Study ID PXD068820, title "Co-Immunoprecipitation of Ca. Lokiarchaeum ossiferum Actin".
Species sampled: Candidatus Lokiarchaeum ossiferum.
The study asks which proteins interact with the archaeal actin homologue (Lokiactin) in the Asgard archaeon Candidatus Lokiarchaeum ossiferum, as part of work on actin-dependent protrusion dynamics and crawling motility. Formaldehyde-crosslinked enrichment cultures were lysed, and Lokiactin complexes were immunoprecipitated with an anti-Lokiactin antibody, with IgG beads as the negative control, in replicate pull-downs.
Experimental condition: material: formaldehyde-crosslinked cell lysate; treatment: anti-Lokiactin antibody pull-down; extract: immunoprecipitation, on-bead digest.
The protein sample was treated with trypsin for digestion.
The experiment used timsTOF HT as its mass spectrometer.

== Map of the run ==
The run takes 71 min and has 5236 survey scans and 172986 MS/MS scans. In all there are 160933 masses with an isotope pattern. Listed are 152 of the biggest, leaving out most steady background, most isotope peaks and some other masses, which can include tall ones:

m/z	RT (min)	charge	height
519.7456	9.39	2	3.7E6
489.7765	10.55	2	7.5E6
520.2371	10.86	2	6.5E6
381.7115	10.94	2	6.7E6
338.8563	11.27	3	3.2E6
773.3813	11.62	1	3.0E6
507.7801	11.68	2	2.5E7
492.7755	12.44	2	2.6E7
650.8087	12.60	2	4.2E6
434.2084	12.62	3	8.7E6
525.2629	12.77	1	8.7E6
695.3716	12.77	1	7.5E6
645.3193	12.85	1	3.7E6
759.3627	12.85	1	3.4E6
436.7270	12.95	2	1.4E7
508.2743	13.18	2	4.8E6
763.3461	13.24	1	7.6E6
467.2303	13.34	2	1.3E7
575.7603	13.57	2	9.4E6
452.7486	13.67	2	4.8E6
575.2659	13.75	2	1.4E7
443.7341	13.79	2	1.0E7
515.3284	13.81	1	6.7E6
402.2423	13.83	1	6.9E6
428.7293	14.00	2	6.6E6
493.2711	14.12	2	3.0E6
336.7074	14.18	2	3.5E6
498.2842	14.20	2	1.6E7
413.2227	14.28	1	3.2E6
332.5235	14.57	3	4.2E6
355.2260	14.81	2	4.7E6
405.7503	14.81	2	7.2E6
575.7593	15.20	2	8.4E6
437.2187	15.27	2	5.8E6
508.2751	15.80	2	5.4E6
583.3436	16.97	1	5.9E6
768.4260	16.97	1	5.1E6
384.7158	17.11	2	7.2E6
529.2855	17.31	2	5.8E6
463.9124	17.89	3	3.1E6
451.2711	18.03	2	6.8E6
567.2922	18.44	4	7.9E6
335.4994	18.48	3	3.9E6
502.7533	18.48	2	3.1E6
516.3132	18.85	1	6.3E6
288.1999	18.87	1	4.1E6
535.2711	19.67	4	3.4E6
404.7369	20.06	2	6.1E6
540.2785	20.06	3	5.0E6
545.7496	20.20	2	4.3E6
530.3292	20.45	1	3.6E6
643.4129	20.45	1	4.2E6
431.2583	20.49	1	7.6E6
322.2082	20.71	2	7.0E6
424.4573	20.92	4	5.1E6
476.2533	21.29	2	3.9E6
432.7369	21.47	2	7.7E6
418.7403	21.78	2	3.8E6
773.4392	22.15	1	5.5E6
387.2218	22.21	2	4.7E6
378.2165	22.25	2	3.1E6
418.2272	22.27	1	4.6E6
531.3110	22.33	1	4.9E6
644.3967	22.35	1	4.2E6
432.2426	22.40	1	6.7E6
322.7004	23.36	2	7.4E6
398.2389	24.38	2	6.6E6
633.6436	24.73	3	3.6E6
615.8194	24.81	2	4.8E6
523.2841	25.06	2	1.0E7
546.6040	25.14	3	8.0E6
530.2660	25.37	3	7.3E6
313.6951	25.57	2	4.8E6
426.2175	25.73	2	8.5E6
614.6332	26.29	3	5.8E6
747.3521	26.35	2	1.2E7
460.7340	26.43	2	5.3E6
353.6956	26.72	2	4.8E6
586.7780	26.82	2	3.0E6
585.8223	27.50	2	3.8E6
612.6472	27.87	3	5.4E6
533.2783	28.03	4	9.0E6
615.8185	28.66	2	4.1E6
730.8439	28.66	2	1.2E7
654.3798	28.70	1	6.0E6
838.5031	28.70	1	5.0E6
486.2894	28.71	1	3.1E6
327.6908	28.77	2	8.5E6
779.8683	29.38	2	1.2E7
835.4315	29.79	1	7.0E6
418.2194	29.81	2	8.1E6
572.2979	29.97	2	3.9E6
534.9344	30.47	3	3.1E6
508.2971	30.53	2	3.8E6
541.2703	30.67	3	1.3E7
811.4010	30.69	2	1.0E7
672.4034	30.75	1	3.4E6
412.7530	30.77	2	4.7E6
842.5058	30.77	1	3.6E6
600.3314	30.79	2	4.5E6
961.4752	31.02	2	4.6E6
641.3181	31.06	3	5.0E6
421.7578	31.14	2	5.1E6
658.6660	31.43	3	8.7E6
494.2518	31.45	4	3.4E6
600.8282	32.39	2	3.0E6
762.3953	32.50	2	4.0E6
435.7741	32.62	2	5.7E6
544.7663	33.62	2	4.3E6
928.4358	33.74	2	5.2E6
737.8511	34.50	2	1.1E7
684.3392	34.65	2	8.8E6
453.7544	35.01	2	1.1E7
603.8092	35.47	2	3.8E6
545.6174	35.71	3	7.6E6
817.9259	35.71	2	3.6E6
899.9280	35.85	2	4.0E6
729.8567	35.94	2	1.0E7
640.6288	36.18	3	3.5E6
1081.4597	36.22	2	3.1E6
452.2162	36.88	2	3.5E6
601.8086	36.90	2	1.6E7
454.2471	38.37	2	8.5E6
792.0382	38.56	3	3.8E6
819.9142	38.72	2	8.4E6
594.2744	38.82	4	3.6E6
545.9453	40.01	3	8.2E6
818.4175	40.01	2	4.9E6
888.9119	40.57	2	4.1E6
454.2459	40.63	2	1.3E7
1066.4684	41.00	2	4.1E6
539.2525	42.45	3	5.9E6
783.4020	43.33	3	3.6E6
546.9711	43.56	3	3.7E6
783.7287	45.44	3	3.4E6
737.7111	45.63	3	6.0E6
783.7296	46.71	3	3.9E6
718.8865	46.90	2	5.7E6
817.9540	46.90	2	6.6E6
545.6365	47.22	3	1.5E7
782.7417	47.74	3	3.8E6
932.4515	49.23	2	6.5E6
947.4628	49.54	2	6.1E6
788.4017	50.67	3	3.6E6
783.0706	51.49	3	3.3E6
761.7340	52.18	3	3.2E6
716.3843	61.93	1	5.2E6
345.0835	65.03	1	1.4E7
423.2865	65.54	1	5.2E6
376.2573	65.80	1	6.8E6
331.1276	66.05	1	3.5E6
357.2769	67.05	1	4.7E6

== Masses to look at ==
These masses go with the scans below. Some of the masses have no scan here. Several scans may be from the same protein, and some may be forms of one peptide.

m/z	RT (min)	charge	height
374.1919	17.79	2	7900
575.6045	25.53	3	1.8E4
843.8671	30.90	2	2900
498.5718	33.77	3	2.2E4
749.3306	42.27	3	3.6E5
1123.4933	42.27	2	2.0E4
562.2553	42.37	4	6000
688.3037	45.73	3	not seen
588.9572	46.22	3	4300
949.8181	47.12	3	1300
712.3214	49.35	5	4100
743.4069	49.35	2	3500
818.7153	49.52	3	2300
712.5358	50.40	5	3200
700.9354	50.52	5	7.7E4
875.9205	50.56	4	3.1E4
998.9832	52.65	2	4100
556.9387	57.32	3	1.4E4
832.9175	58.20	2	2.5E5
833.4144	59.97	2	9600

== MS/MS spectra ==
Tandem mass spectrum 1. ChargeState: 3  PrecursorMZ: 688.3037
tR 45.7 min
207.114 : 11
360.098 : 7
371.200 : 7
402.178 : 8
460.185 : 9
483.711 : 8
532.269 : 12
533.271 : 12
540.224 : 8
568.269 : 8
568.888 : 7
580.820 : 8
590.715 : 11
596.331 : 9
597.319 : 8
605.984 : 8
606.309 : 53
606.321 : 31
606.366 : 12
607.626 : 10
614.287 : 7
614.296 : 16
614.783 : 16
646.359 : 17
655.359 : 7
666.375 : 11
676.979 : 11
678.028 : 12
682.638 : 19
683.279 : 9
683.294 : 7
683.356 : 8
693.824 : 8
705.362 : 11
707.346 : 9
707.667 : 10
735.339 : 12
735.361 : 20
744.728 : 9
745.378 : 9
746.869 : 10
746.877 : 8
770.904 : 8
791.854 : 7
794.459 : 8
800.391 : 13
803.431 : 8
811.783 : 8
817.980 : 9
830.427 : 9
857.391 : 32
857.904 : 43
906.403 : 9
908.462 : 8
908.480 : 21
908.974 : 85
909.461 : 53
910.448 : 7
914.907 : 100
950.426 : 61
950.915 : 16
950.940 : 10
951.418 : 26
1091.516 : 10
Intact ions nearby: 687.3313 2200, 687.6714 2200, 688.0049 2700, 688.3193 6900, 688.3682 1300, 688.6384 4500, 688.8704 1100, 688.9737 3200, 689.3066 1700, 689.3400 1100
Proposed sequence: YADDELEHMENALEQQK (confidence 0.90)
Fragment assignments: {"a2": 207.114, "y4": 532.269, "y10²⁺": 614.296, "prec-NH3³⁺": 682.638, "y12²⁺": 735.361, "y7": 830.427, "y14²⁺": 857.391, "y15-NH3²⁺": 906.403, "y15²⁺": 914.907, "y16²⁺": 950.426}

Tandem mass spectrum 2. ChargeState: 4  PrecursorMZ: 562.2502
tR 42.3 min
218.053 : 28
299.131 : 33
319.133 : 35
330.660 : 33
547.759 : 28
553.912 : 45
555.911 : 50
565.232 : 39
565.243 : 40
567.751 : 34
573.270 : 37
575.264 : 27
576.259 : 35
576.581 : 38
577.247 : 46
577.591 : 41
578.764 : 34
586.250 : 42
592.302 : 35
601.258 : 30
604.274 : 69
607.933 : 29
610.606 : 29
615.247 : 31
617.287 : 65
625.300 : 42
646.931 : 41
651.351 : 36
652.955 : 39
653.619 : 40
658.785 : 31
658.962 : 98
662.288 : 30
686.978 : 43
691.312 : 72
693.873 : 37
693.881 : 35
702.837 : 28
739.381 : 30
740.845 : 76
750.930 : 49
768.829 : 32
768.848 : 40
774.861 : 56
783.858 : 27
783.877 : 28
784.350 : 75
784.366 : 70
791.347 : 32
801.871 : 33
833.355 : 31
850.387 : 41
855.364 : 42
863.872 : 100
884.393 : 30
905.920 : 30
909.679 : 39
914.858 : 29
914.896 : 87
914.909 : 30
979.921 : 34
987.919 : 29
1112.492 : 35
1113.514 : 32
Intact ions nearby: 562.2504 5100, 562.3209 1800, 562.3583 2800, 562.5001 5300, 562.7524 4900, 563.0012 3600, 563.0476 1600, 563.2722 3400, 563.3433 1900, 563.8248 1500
Proposed sequence: GDVFTC[+57.0215]SVMHEALHNHYTQ (confidence 0.30); or another sequence or form (confidence 0.70)
Fragment assignments: {"y9-H2O²⁺": 547.759, "y14³⁺": 576.259, "y10²⁺": 625.300, "b12-H2O²⁺": 658.785, "y16³⁺": 658.962, "y5": 662.288, "y13-H2O²⁺": 774.861, "y13²⁺": 783.858, "y14-NH3²⁺": 855.364, "y14²⁺": 863.872, "y16²⁺": 987.919, "y9": 1112.492}

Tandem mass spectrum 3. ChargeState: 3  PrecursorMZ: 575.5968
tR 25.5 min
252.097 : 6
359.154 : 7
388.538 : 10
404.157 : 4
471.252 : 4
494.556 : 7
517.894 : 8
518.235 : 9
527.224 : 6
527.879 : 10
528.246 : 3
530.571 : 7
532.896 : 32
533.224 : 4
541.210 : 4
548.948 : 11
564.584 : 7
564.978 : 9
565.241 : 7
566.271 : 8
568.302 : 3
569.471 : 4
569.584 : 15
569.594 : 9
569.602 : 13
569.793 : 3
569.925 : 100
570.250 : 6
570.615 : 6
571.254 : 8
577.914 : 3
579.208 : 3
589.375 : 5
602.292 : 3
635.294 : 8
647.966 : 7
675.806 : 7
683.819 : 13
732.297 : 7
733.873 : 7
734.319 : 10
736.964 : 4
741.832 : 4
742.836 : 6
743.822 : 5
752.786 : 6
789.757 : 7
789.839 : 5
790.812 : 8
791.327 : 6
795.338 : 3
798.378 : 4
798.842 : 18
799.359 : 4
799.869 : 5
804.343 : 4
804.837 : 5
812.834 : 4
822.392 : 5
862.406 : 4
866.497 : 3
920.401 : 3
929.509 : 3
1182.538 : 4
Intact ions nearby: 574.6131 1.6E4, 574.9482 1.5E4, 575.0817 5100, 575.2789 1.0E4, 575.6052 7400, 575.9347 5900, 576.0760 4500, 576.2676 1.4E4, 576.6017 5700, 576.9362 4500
Proposed sequence: unidentified

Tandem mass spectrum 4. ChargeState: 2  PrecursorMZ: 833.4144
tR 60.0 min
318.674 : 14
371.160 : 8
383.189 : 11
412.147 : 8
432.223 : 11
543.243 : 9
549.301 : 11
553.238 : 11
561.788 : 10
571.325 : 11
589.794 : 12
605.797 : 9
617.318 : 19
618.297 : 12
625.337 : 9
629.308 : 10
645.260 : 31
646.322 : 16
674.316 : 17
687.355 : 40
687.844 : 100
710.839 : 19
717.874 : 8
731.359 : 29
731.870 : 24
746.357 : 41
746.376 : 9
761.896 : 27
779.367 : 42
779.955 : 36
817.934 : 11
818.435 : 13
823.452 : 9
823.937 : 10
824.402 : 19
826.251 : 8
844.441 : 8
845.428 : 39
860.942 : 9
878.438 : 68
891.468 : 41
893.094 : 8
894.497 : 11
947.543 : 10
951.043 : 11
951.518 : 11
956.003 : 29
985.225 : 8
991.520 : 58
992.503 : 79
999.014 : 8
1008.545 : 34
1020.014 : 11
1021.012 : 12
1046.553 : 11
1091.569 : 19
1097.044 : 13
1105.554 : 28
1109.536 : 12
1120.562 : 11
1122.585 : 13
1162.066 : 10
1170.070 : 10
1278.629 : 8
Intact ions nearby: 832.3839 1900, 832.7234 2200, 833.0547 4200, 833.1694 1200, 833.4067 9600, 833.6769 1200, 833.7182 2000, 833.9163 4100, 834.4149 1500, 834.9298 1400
Proposed sequence: GFSPADVFVQWQ[+0.9840]QR (confidence 0.45); or GFSPADVFVQWQQ[+0.9840]R (confidence 0.45); or GFSPADVFVQ[+0.9840]WQQR (confidence 0.10)
Same sequence; the site is what is uncertain.
Fragment assignments (first sequence): {"internal SPAD": 371.160, "y3": 432.223, "y4": 618.297, "a7": 646.322, "b7": 674.316, "y11²⁺": 687.844, "y12²⁺": 731.359, "y5": 746.357, "prec-H2O²⁺": 824.402, "y6": 845.428, "y7": 992.503, "y8": 1091.569}

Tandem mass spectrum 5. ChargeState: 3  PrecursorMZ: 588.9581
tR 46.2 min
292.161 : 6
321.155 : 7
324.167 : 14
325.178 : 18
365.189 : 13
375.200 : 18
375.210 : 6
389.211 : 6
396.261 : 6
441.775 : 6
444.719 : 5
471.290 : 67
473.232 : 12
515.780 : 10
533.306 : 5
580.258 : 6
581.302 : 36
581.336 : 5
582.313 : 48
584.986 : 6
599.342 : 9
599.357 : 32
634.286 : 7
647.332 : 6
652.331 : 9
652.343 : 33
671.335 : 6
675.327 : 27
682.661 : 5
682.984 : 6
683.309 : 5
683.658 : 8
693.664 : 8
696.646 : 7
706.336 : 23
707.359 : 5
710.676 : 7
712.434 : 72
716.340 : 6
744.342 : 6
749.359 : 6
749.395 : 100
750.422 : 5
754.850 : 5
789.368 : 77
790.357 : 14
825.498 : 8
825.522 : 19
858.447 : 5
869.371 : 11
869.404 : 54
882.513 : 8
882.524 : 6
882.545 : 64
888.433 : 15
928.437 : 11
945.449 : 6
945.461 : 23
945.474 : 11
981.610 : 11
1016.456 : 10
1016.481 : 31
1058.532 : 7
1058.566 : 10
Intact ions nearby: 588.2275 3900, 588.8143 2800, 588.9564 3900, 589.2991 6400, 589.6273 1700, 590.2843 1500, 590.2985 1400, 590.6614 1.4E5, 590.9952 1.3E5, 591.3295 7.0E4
Proposed sequence: KYDLEGYFPASGVYR (confidence 0.90)
Fragment assignments: {"b2": 292.161, "y2-NH3": 321.155, "y7²⁺": 375.200, "y5": 581.302, "y6": 652.343, "y12-NH3²⁺": 671.335, "b6": 706.336, "y7": 749.395, "b7": 869.404, "b8": 1016.481}

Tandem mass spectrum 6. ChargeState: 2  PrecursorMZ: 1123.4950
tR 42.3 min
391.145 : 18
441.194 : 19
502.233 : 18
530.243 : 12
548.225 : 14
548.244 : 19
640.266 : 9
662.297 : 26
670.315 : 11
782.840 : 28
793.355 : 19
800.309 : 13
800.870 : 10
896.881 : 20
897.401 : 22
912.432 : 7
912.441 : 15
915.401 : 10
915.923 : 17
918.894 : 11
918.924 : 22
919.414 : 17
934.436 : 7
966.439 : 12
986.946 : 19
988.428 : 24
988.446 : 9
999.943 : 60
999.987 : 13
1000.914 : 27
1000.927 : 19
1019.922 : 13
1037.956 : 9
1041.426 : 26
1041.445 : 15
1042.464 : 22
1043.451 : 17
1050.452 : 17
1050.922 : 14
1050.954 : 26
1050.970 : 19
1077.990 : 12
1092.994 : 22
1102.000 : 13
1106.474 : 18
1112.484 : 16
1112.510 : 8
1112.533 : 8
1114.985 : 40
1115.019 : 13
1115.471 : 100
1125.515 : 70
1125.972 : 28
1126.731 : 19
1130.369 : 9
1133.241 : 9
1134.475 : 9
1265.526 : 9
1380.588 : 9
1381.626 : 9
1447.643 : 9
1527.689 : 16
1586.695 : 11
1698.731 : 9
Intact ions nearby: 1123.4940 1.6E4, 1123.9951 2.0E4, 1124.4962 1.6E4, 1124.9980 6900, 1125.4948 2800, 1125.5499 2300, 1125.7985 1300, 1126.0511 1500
Proposed sequence: GDVFTC[+57.0215]SVMHEALHNHYTQ (confidence 0.90)
Fragment assignments: {"b5-H2O": 502.233, "y4-H2O": 530.243, "y4": 548.244, "y5": 662.297, "y7": 912.432, "y8-NH3": 966.439, "b17²⁺": 999.943, "b18-H2O²⁺": 1041.445, "b18²⁺": 1050.452, "b18²⁺+i": 1050.954, "a10": 1106.474, "y9": 1112.510, "prec-NH3²⁺": 1114.985, "b10": 1134.475, "y11": 1380.588, "b13": 1447.643, "b15": 1698.731}

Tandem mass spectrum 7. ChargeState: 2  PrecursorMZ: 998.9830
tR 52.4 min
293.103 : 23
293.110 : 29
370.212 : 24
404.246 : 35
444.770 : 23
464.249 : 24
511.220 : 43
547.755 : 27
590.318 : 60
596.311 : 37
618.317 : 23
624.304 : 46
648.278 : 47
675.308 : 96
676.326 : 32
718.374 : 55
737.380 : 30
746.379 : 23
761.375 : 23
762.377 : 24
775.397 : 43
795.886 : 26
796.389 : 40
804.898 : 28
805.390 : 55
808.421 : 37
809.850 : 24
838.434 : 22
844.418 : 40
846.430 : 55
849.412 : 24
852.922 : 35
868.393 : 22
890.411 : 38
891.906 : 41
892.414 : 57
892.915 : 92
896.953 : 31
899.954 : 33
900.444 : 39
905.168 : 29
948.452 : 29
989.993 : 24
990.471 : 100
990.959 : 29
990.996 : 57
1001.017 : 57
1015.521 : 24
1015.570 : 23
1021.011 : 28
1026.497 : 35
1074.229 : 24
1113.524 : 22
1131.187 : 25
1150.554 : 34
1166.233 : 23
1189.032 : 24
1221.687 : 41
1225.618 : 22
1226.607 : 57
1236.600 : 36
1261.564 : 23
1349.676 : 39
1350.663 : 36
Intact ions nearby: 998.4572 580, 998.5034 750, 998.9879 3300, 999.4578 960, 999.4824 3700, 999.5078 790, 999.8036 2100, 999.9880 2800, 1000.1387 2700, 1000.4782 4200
Proposed sequence: TIC[+57.0215]C[+57.0215]ILENFQQADGTVK (confidence 0.99)
Fragment assignments: {"y4": 404.246, "y6": 590.318, "b5": 648.278, "y7": 718.374, "b6": 761.375, "y8": 846.430, "b7": 890.411, "y15²⁺": 891.906, "y15²⁺+i": 892.414, "y15²⁺+2i": 892.915, "y16²⁺": 948.452, "prec-NH3²⁺": 990.471, "y11": 1236.600, "b10-H2O": 1261.564, "y12": 1349.676}

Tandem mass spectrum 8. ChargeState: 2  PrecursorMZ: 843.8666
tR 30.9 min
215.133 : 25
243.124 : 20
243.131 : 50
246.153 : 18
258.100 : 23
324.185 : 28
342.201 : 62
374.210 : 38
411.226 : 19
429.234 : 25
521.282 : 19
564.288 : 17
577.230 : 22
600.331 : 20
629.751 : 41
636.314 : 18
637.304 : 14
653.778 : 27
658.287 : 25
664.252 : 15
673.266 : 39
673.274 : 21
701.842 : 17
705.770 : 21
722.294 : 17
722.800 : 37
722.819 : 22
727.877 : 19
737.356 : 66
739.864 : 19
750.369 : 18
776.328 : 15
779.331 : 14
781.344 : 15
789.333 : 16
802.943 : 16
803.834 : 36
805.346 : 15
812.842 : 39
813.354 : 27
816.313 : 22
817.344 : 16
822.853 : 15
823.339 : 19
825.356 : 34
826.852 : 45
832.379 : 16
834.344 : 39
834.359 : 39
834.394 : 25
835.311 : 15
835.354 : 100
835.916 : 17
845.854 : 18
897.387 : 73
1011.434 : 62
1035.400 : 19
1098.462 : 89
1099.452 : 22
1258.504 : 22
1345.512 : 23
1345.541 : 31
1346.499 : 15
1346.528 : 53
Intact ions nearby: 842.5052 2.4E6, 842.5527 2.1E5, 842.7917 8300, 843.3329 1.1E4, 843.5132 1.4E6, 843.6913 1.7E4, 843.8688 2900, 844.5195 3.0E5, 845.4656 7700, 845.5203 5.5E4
Proposed sequence: ELVSC[+57.0215]SNC[+57.0215]TDFQAR (confidence 0.99)
Fragment assignments: {"b2": 243.131, "y2": 246.153, "b3": 342.201, "y3": 374.210, "b4-H2O": 411.226, "b4": 429.234, "y4": 521.282, "y10²⁺": 629.751, "y5": 636.314, "b6-H2O": 658.287, "y11-H2O²⁺": 664.252, "y11²⁺": 673.266, "y12²⁺": 722.800, "y6": 737.356, "y13²⁺": 779.331, "prec-NH3²⁺": 835.354, "y7": 897.387, "y8": 1011.434, "y9": 1098.462, "y10": 1258.504, "y11": 1345.512}

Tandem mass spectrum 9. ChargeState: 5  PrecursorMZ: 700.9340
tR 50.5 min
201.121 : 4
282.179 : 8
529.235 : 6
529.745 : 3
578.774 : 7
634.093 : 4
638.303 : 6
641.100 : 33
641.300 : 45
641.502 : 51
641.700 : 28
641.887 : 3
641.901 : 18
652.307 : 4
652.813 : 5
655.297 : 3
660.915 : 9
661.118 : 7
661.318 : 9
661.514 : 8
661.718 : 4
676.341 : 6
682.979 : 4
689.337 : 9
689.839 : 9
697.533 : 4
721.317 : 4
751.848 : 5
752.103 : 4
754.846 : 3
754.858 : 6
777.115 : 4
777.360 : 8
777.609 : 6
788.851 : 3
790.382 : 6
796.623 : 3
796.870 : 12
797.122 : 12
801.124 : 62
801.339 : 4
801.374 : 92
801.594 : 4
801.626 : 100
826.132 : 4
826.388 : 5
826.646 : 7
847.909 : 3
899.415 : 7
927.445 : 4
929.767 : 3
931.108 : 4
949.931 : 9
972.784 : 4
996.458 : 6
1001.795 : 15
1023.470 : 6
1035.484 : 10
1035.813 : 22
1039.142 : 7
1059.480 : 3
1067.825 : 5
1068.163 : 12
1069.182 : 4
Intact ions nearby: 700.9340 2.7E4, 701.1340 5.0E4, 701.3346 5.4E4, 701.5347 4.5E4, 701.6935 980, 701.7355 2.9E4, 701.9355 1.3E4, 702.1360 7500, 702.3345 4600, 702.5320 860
Proposed sequence: LSVPTSEWQRGDVFTCSVMHEALHNHYTQK (confidence 0.90)
Fragment assignments: {"b2": 201.121, "b3-H2O": 282.179, "y27⁵⁺": 641.100, "y27⁵⁺+i": 641.300, "y27⁵⁺+2i": 641.502, "y27⁵⁺+3i": 641.700, "y28⁵⁺": 660.915, "y28⁵⁺+i": 661.118, "y28⁵⁺+2i": 661.318, "y28⁵⁺+3i": 661.514, "y5": 676.341, "y11²⁺": 689.337, "y11²⁺+i": 689.839, "prec-NH3⁵⁺": 697.533, "y12²⁺": 754.858, "y6": 790.382, "y14²⁺": 847.909, "y15²⁺": 899.415, "y7": 927.445, "y23³⁺": 929.767, "y16²⁺": 949.931, "y24³⁺": 972.784, "y25³⁺": 1001.795, "y17²⁺": 1023.470, "y26³⁺": 1035.484, "y26³⁺+i": 1035.813, "y27³⁺": 1067.825, "y27³⁺+i": 1068.163}

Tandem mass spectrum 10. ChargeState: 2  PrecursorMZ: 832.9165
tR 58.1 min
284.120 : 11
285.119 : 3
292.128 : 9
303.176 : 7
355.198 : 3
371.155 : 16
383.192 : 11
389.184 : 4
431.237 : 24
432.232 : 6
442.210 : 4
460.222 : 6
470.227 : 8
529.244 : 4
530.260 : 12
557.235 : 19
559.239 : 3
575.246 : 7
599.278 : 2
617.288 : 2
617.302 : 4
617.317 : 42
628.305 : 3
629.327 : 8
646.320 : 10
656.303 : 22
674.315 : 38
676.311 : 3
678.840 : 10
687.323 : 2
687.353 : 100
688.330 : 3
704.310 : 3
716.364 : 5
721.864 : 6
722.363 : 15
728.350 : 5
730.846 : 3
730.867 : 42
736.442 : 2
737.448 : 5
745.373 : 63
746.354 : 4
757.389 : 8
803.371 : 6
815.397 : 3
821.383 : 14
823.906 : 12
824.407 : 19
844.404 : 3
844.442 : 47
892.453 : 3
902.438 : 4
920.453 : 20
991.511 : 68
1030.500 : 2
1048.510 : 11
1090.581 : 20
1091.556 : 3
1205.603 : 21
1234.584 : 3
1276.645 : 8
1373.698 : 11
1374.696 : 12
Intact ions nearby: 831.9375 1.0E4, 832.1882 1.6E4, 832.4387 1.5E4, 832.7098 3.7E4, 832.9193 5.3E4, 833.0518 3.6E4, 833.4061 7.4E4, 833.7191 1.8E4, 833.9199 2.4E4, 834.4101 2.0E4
Proposed sequence: GFSPADVFVQWQQR (confidence 0.99)
Fragment assignments: {"b3": 292.128, "y2": 303.176, "internal SPAD": 371.155, "internal PADV": 383.192, "b4": 389.184, "y3": 431.237, "b5-H2O": 442.210, "b5": 460.222, "internal PADVF": 530.260, "b6-H2O": 557.235, "b6": 575.246, "y4": 617.317, "internal PADVFV": 629.327, "a7": 646.320, "b7-H2O": 656.303, "b7": 674.315, "y11-NH3²⁺": 678.840, "y11²⁺": 687.353, "y12-H2O²⁺": 721.864, "y5-NH3": 728.350, "y12²⁺": 730.867, "y5": 745.373, "b8-H2O": 803.371, "b8": 821.383, "prec-H2O²⁺": 823.906, "prec-NH3²⁺": 824.407, "y6": 844.442, "a9": 892.453, "b9-H2O": 902.438, "b9": 920.453, "y7": 991.511, "b10-H2O": 1030.500, "b10": 1048.510, "y8": 1090.581, "y9": 1205.603, "b11": 1234.584, "y10": 1276.645, "y11": 1373.698, "y11+i": 1374.696}

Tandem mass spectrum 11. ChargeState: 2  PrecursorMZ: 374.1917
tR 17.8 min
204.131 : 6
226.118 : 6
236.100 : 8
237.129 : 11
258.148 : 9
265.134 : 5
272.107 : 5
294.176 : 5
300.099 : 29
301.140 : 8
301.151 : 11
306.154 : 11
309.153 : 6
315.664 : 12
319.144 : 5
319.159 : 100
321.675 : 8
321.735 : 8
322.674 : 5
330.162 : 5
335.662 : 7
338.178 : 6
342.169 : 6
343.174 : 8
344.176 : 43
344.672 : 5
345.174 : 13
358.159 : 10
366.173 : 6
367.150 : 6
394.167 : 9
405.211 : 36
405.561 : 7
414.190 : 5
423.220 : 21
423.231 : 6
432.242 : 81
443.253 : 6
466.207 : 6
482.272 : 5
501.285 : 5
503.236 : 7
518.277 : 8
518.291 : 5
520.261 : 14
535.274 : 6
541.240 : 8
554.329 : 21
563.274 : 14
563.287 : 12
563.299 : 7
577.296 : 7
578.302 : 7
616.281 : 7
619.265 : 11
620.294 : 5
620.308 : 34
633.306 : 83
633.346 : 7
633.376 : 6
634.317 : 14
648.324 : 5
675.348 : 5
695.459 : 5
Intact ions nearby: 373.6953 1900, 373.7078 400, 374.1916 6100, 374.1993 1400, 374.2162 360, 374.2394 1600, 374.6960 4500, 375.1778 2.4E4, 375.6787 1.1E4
Proposed sequence: no confident match

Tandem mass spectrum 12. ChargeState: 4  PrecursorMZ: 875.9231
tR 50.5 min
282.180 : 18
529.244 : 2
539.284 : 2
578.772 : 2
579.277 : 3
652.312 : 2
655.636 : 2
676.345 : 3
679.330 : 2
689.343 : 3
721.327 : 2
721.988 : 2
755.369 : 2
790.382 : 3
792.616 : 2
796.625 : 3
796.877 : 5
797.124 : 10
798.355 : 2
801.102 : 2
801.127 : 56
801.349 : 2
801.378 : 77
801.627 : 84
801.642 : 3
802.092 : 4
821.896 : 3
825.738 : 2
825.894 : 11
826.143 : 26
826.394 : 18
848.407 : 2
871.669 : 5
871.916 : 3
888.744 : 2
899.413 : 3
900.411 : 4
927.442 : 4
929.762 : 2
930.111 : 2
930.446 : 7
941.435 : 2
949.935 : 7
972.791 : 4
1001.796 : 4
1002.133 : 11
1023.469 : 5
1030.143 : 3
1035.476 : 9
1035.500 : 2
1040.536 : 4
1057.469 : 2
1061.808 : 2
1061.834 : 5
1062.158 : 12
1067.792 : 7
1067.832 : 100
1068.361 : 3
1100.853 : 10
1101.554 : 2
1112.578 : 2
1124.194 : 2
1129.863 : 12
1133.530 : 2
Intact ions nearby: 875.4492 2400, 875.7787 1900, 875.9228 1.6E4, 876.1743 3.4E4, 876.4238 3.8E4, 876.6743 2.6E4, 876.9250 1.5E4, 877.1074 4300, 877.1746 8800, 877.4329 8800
The same neutral mass as scan 9, in a different charge state and at about the same time. The peaks in common include that scan's y15²⁺, y16²⁺, y17²⁺, y23³⁺, y24³⁺, y25³⁺, y26³⁺ and y27³⁺.
Proposed sequence: LSVPTSEWQRGDVFTCSVMHEALHNHYTQK (confidence 0.99)
Fragment assignments: {"b3-H2O": 282.180, "y4": 539.284, "y5": 676.345, "y11²⁺": 689.343, "y6": 790.382, "y27⁴⁺": 801.127, "y27⁴⁺+i": 801.378, "y27⁴⁺+2i": 801.627, "y28⁴⁺": 825.894, "y28⁴⁺+i": 826.143, "y28⁴⁺+2i": 826.394, "prec-NH3⁴⁺": 871.669, "prec-NH3⁴⁺+i": 871.916, "y15²⁺": 899.413, "y7": 927.442, "y23³⁺": 929.762, "y16-NH3²⁺": 941.435, "y16²⁺": 949.935, "y24³⁺": 972.791, "y25³⁺": 1001.796, "y25³⁺+i": 1002.133, "y17²⁺": 1023.469, "y26³⁺": 1035.476, "y8": 1040.536, "y27³⁺": 1067.832, "y28³⁺": 1100.853, "y29³⁺": 1129.863}

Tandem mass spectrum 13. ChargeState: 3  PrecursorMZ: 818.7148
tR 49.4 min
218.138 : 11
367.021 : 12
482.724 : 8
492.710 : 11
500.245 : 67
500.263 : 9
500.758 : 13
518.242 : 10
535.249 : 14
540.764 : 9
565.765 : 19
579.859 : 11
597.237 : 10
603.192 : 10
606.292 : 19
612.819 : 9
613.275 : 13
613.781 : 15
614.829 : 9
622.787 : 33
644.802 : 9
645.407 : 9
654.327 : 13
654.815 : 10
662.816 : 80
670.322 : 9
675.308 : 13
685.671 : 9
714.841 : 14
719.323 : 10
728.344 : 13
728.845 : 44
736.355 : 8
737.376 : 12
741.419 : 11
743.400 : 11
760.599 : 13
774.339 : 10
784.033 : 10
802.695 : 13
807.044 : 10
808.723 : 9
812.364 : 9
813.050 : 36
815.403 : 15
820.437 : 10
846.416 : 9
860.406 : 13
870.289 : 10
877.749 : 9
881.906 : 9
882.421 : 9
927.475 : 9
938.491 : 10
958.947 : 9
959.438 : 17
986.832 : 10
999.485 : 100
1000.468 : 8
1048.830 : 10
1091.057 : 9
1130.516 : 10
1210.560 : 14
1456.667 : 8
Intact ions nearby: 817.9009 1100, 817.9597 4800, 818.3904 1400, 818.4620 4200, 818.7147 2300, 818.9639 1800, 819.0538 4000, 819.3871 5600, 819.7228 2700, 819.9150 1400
Proposed sequence: EQQNAFHEILNMPNLNEEQR (confidence 0.35); or another sequence or form (confidence 0.65)
Fragment assignments: {"b8²⁺": 492.710, "y8²⁺": 500.245, "y9²⁺": 565.765, "y10-H2O²⁺": 613.781, "y10²⁺": 622.787, "b11²⁺": 662.816, "y11-H2O²⁺": 670.322, "y5": 675.308, "b12-H2O²⁺": 719.323, "b12²⁺": 728.344, "prec-NH3³⁺": 813.050, "y14-NH3²⁺": 860.406, "b15-NH3²⁺": 881.906, "y8": 999.485, "y9": 1130.516}

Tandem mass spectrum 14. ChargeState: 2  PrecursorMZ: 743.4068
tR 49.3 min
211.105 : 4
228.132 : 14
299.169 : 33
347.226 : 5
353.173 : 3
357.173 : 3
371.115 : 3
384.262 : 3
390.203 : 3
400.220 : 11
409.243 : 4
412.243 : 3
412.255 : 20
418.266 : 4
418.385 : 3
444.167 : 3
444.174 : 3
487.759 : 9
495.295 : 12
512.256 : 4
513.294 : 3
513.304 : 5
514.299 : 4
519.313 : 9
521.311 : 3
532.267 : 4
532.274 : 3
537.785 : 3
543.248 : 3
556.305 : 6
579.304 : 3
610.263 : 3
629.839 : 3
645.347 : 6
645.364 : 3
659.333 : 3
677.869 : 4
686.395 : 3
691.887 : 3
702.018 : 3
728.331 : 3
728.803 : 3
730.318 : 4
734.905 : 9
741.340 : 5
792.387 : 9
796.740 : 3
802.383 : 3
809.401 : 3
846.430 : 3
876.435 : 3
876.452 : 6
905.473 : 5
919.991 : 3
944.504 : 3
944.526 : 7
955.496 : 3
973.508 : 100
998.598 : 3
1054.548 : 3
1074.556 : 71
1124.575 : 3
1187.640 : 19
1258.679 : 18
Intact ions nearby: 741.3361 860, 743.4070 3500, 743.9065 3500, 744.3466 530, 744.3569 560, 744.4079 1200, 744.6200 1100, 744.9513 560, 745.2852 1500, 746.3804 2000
Proposed sequence: NLAITPGNWTASIK (confidence 0.99)
Fragment assignments: {"b2-NH3": 211.105, "b2": 228.132, "b3": 299.169, "y3": 347.226, "a4": 384.262, "b4": 412.255, "y4": 418.266, "b5-H2O": 495.295, "b5": 513.304, "y5": 519.313, "y10²⁺": 537.785, "y12²⁺": 629.839, "y13-NH3²⁺": 677.869, "y13²⁺": 686.395, "prec-NH3²⁺": 734.905, "y8": 876.452, "y9-H2O": 955.496, "y9": 973.508, "y10": 1074.556, "y11": 1187.640, "y12": 1258.679}

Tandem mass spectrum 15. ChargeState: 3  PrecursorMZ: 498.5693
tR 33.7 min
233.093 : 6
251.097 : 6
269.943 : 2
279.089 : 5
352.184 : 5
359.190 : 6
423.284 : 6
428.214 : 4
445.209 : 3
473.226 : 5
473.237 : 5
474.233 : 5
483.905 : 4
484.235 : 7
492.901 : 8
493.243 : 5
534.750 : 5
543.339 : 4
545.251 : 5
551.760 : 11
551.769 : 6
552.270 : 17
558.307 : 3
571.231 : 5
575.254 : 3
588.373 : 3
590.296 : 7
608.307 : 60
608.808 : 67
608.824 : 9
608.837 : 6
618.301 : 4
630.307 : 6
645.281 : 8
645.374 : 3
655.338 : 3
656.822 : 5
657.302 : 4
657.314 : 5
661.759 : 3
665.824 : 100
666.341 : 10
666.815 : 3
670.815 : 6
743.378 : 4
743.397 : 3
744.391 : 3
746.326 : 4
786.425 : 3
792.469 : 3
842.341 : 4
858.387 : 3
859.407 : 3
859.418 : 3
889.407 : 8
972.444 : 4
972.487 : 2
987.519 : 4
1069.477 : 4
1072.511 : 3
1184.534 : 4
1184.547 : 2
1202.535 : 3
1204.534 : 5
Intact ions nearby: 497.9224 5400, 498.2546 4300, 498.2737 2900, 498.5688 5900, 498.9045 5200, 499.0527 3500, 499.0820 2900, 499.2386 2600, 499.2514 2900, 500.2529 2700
Proposed sequence: YDIGRPFGDNPDK (confidence 0.99)
Fragment assignments: {"y3": 359.190, "y8²⁺": 445.209, "y4": 473.237, "prec-NH3³⁺": 492.901, "y10²⁺": 551.769, "y5-NH3": 571.231, "y11²⁺": 608.307, "y11²⁺+i": 608.808, "y6": 645.281, "y12-H2O²⁺": 656.822, "y12-NH3²⁺": 657.314, "y12²⁺": 665.824, "y8": 889.407}

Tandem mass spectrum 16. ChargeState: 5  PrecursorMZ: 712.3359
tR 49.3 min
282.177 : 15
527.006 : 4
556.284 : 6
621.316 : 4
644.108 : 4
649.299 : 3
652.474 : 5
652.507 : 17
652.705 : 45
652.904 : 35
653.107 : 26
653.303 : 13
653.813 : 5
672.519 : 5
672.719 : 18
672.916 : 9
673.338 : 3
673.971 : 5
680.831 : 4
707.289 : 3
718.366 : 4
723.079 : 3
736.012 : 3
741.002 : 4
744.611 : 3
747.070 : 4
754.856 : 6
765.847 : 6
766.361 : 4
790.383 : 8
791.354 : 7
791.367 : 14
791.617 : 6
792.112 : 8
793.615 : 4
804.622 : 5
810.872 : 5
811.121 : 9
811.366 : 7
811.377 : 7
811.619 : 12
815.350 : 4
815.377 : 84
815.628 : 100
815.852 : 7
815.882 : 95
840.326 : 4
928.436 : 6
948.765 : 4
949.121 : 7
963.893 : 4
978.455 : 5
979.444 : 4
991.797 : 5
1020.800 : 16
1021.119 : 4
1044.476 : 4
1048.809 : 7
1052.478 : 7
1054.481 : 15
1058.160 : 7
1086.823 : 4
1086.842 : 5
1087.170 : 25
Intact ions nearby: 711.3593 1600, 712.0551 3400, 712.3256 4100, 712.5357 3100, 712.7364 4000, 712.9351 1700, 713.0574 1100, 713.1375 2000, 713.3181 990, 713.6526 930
Against scan 12, this peptide measures about 56.98 Da heavier. Recurring here: scan 12's y6. Shifted by that mass, divided by the ion's charge: that scan's y23³⁺ to 948.765, y24³⁺ to 991.797, y25³⁺ to 1020.800, y26³⁺ to 1054.481, y27³⁺ to 1086.842.
Proposed sequence: LSVPTSEWQRGDVFTC[+57.0215]SVMHEALHNHYTQK (confidence 0.90)
Fragment assignments: {"b3-H2O": 282.177, "y9²⁺": 556.284, "b11²⁺": 621.316, "y12²⁺": 754.856, "y6": 790.383, "y23³⁺": 948.765, "y16²⁺": 978.455, "y24³⁺": 991.797, "y25³⁺": 1020.800, "y26³⁺": 1054.481, "y27³⁺": 1086.842}

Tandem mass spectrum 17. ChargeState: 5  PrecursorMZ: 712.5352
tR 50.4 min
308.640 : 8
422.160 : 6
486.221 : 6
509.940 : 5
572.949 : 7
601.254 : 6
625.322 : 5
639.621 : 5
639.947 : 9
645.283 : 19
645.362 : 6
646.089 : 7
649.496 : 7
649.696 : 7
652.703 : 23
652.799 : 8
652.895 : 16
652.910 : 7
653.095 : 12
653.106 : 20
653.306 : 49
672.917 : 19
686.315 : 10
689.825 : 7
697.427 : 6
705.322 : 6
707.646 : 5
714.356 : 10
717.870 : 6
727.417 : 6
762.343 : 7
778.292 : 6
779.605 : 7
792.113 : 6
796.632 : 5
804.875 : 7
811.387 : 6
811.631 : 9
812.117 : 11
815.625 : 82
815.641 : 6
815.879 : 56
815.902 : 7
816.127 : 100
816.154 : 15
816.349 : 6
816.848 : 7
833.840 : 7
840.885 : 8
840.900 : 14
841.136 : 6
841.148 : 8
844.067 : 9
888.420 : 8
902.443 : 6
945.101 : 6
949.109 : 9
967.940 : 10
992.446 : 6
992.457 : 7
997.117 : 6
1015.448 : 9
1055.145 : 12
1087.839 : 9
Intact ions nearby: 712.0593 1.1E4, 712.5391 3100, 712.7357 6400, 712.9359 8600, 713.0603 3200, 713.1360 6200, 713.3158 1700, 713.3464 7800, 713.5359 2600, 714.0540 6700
Proposed sequence: no confident match

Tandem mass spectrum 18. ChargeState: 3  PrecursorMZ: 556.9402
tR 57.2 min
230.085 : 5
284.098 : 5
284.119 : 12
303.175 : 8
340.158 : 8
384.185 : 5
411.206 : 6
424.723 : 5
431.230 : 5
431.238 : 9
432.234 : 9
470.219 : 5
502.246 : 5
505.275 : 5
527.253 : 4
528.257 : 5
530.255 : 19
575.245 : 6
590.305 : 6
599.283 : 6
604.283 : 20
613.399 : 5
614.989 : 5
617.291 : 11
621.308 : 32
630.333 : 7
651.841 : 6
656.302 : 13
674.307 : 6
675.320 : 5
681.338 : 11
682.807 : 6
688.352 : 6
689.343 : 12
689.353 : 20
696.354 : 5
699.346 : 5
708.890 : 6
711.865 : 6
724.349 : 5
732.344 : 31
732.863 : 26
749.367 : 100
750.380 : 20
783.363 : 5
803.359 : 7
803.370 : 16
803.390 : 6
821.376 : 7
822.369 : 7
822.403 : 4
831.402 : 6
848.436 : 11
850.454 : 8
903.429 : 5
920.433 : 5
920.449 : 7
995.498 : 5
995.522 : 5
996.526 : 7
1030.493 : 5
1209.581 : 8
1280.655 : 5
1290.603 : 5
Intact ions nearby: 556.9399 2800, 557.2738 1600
Compared with scan 10, the neutral mass is about 3.98 Da heavier. Shared peaks include that scan's b6, b7, b8, b9, y2 and y3. Moved by the same mass: scan 10's y4 to 621.308, y5 to 749.367, y6 to 848.436, y7 to 995.498, y9 to 1209.581.
Proposed sequence: GFSPADVFVQW[+3.9949]QQR (confidence 0.90)
Fragment assignments: {"y2": 303.175, "y6²⁺": 424.723, "y3": 431.238, "b6": 575.245, "y4-NH3": 604.283, "y4": 621.308, "b7-H2O": 656.302, "b7": 674.307, "y11²⁺": 689.353, "y12-NH3²⁺": 724.349, "y5-NH3": 732.344, "y12²⁺": 732.863, "y5": 749.367, "b8-H2O": 803.370, "b8": 821.376, "y6-NH3": 831.402, "y6": 848.436, "b9": 920.449, "y7": 995.498, "b10-H2O": 1030.493, "y9": 1209.581, "y10": 1280.655}

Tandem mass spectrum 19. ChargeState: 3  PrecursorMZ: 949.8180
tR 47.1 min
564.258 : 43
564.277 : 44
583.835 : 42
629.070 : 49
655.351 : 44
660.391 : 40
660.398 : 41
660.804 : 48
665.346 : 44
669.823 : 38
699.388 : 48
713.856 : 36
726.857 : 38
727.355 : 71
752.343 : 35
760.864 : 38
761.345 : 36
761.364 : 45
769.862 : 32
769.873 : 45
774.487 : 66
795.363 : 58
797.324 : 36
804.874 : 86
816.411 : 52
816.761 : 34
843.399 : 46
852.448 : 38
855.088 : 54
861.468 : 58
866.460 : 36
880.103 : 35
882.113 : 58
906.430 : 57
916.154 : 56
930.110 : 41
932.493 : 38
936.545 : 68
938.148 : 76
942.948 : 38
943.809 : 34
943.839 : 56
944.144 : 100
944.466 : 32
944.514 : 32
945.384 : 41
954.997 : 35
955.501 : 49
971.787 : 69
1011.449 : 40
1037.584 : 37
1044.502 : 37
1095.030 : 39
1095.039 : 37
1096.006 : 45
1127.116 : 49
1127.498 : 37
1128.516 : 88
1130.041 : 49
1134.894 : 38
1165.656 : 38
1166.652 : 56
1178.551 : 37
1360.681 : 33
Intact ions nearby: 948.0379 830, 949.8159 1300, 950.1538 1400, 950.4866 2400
Proposed sequence: QAILHC[+57.0215]SESTPNISSGQTYIAISTIR (confidence 0.90)
Fragment assignments: {"b10²⁺": 564.258, "y12²⁺": 655.351, "y6": 660.398, "b12-H2O²⁺": 660.804, "b14-H2O²⁺": 760.864, "b14-NH3²⁺": 761.345, "b14-H2O²⁺+i": 761.364, "b14²⁺": 769.862, "b15-NH3²⁺": 804.874, "y16-NH3²⁺": 852.448, "y8": 936.545, "prec-H2O³⁺": 943.809, "prec-NH3³⁺": 944.144, "y18²⁺": 954.997, "y18²⁺+i": 955.501, "y9": 1037.584, "b10": 1127.498, "b21²⁺": 1130.041, "y10": 1165.656}

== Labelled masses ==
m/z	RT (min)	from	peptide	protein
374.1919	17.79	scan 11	unknown	-
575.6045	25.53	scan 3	unknown	-
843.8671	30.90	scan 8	ELVSC[+57.0215]SNC[+57.0215]TDFQAR	Serine--tRNA ligase (A0ABY6HSQ2)
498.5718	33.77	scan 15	YDIGRPFGDNPDK	Exosome complex component Rrp42 (A0ABY6HUP0)
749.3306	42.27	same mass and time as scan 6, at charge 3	GDVFTC[+57.0215]SVMHEALHNHYTQ	-
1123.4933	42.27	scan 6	GDVFTC[+57.0215]SVMHEALHNHYTQ	-
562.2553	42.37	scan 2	GDVFTC[+57.0215]SVMHEALHNHYTQ (only a guess)	-
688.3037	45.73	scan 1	YADDELEHMENALEQQK	Uncharacterized protein (A0ABY6HME3)
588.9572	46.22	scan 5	KYDLEGYFPASGVYR	Serine--tRNA ligase (A0ABY6HSQ2)
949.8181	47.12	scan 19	QAILHC[+57.0215]SESTPNISSGQTYIAISTIR	Uncharacterized protein (A0ABY6HME3)
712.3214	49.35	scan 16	LSVPTSEWQRGDVFTC[+57.0215]SVMHEALHNHYTQK	-
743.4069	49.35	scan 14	NLAITPGNWTASIK	Uncharacterized protein (A0ABY6HME3)
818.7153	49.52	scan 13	EQQNAFHEILNMPNLNEEQR (only a guess)	-
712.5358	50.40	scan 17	unknown	-
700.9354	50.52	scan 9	LSVPTSEWQRGDVFTCSVMHEALHNHYTQK	-
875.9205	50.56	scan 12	LSVPTSEWQRGDVFTCSVMHEALHNHYTQK	-
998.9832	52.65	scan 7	TIC[+57.0215]C[+57.0215]ILENFQQADGTVK	Serine--tRNA ligase (A0ABY6HSQ2)
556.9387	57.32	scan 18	GFSPADVFVQW[+3.9949]QQR	-
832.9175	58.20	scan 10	GFSPADVFVQWQQR	-
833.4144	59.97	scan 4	GFSPADVFVQWQ[+0.9840]QR (site uncertain)	-

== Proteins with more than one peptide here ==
- Scans 1, 14 and 19: 3 peptides of Uncharacterized protein (NEF87_000840, A0ABY6HME3). These scans cover residues 12-37, 99-112 and 165-181 of its 462 residues.
- Scans 5, 7 and 8: 3 peptides of Serine--tRNA ligase (NEF87_002830, A0ABY6HSQ2). These scans cover residues 334-362 and 393-409 of its 430 residues.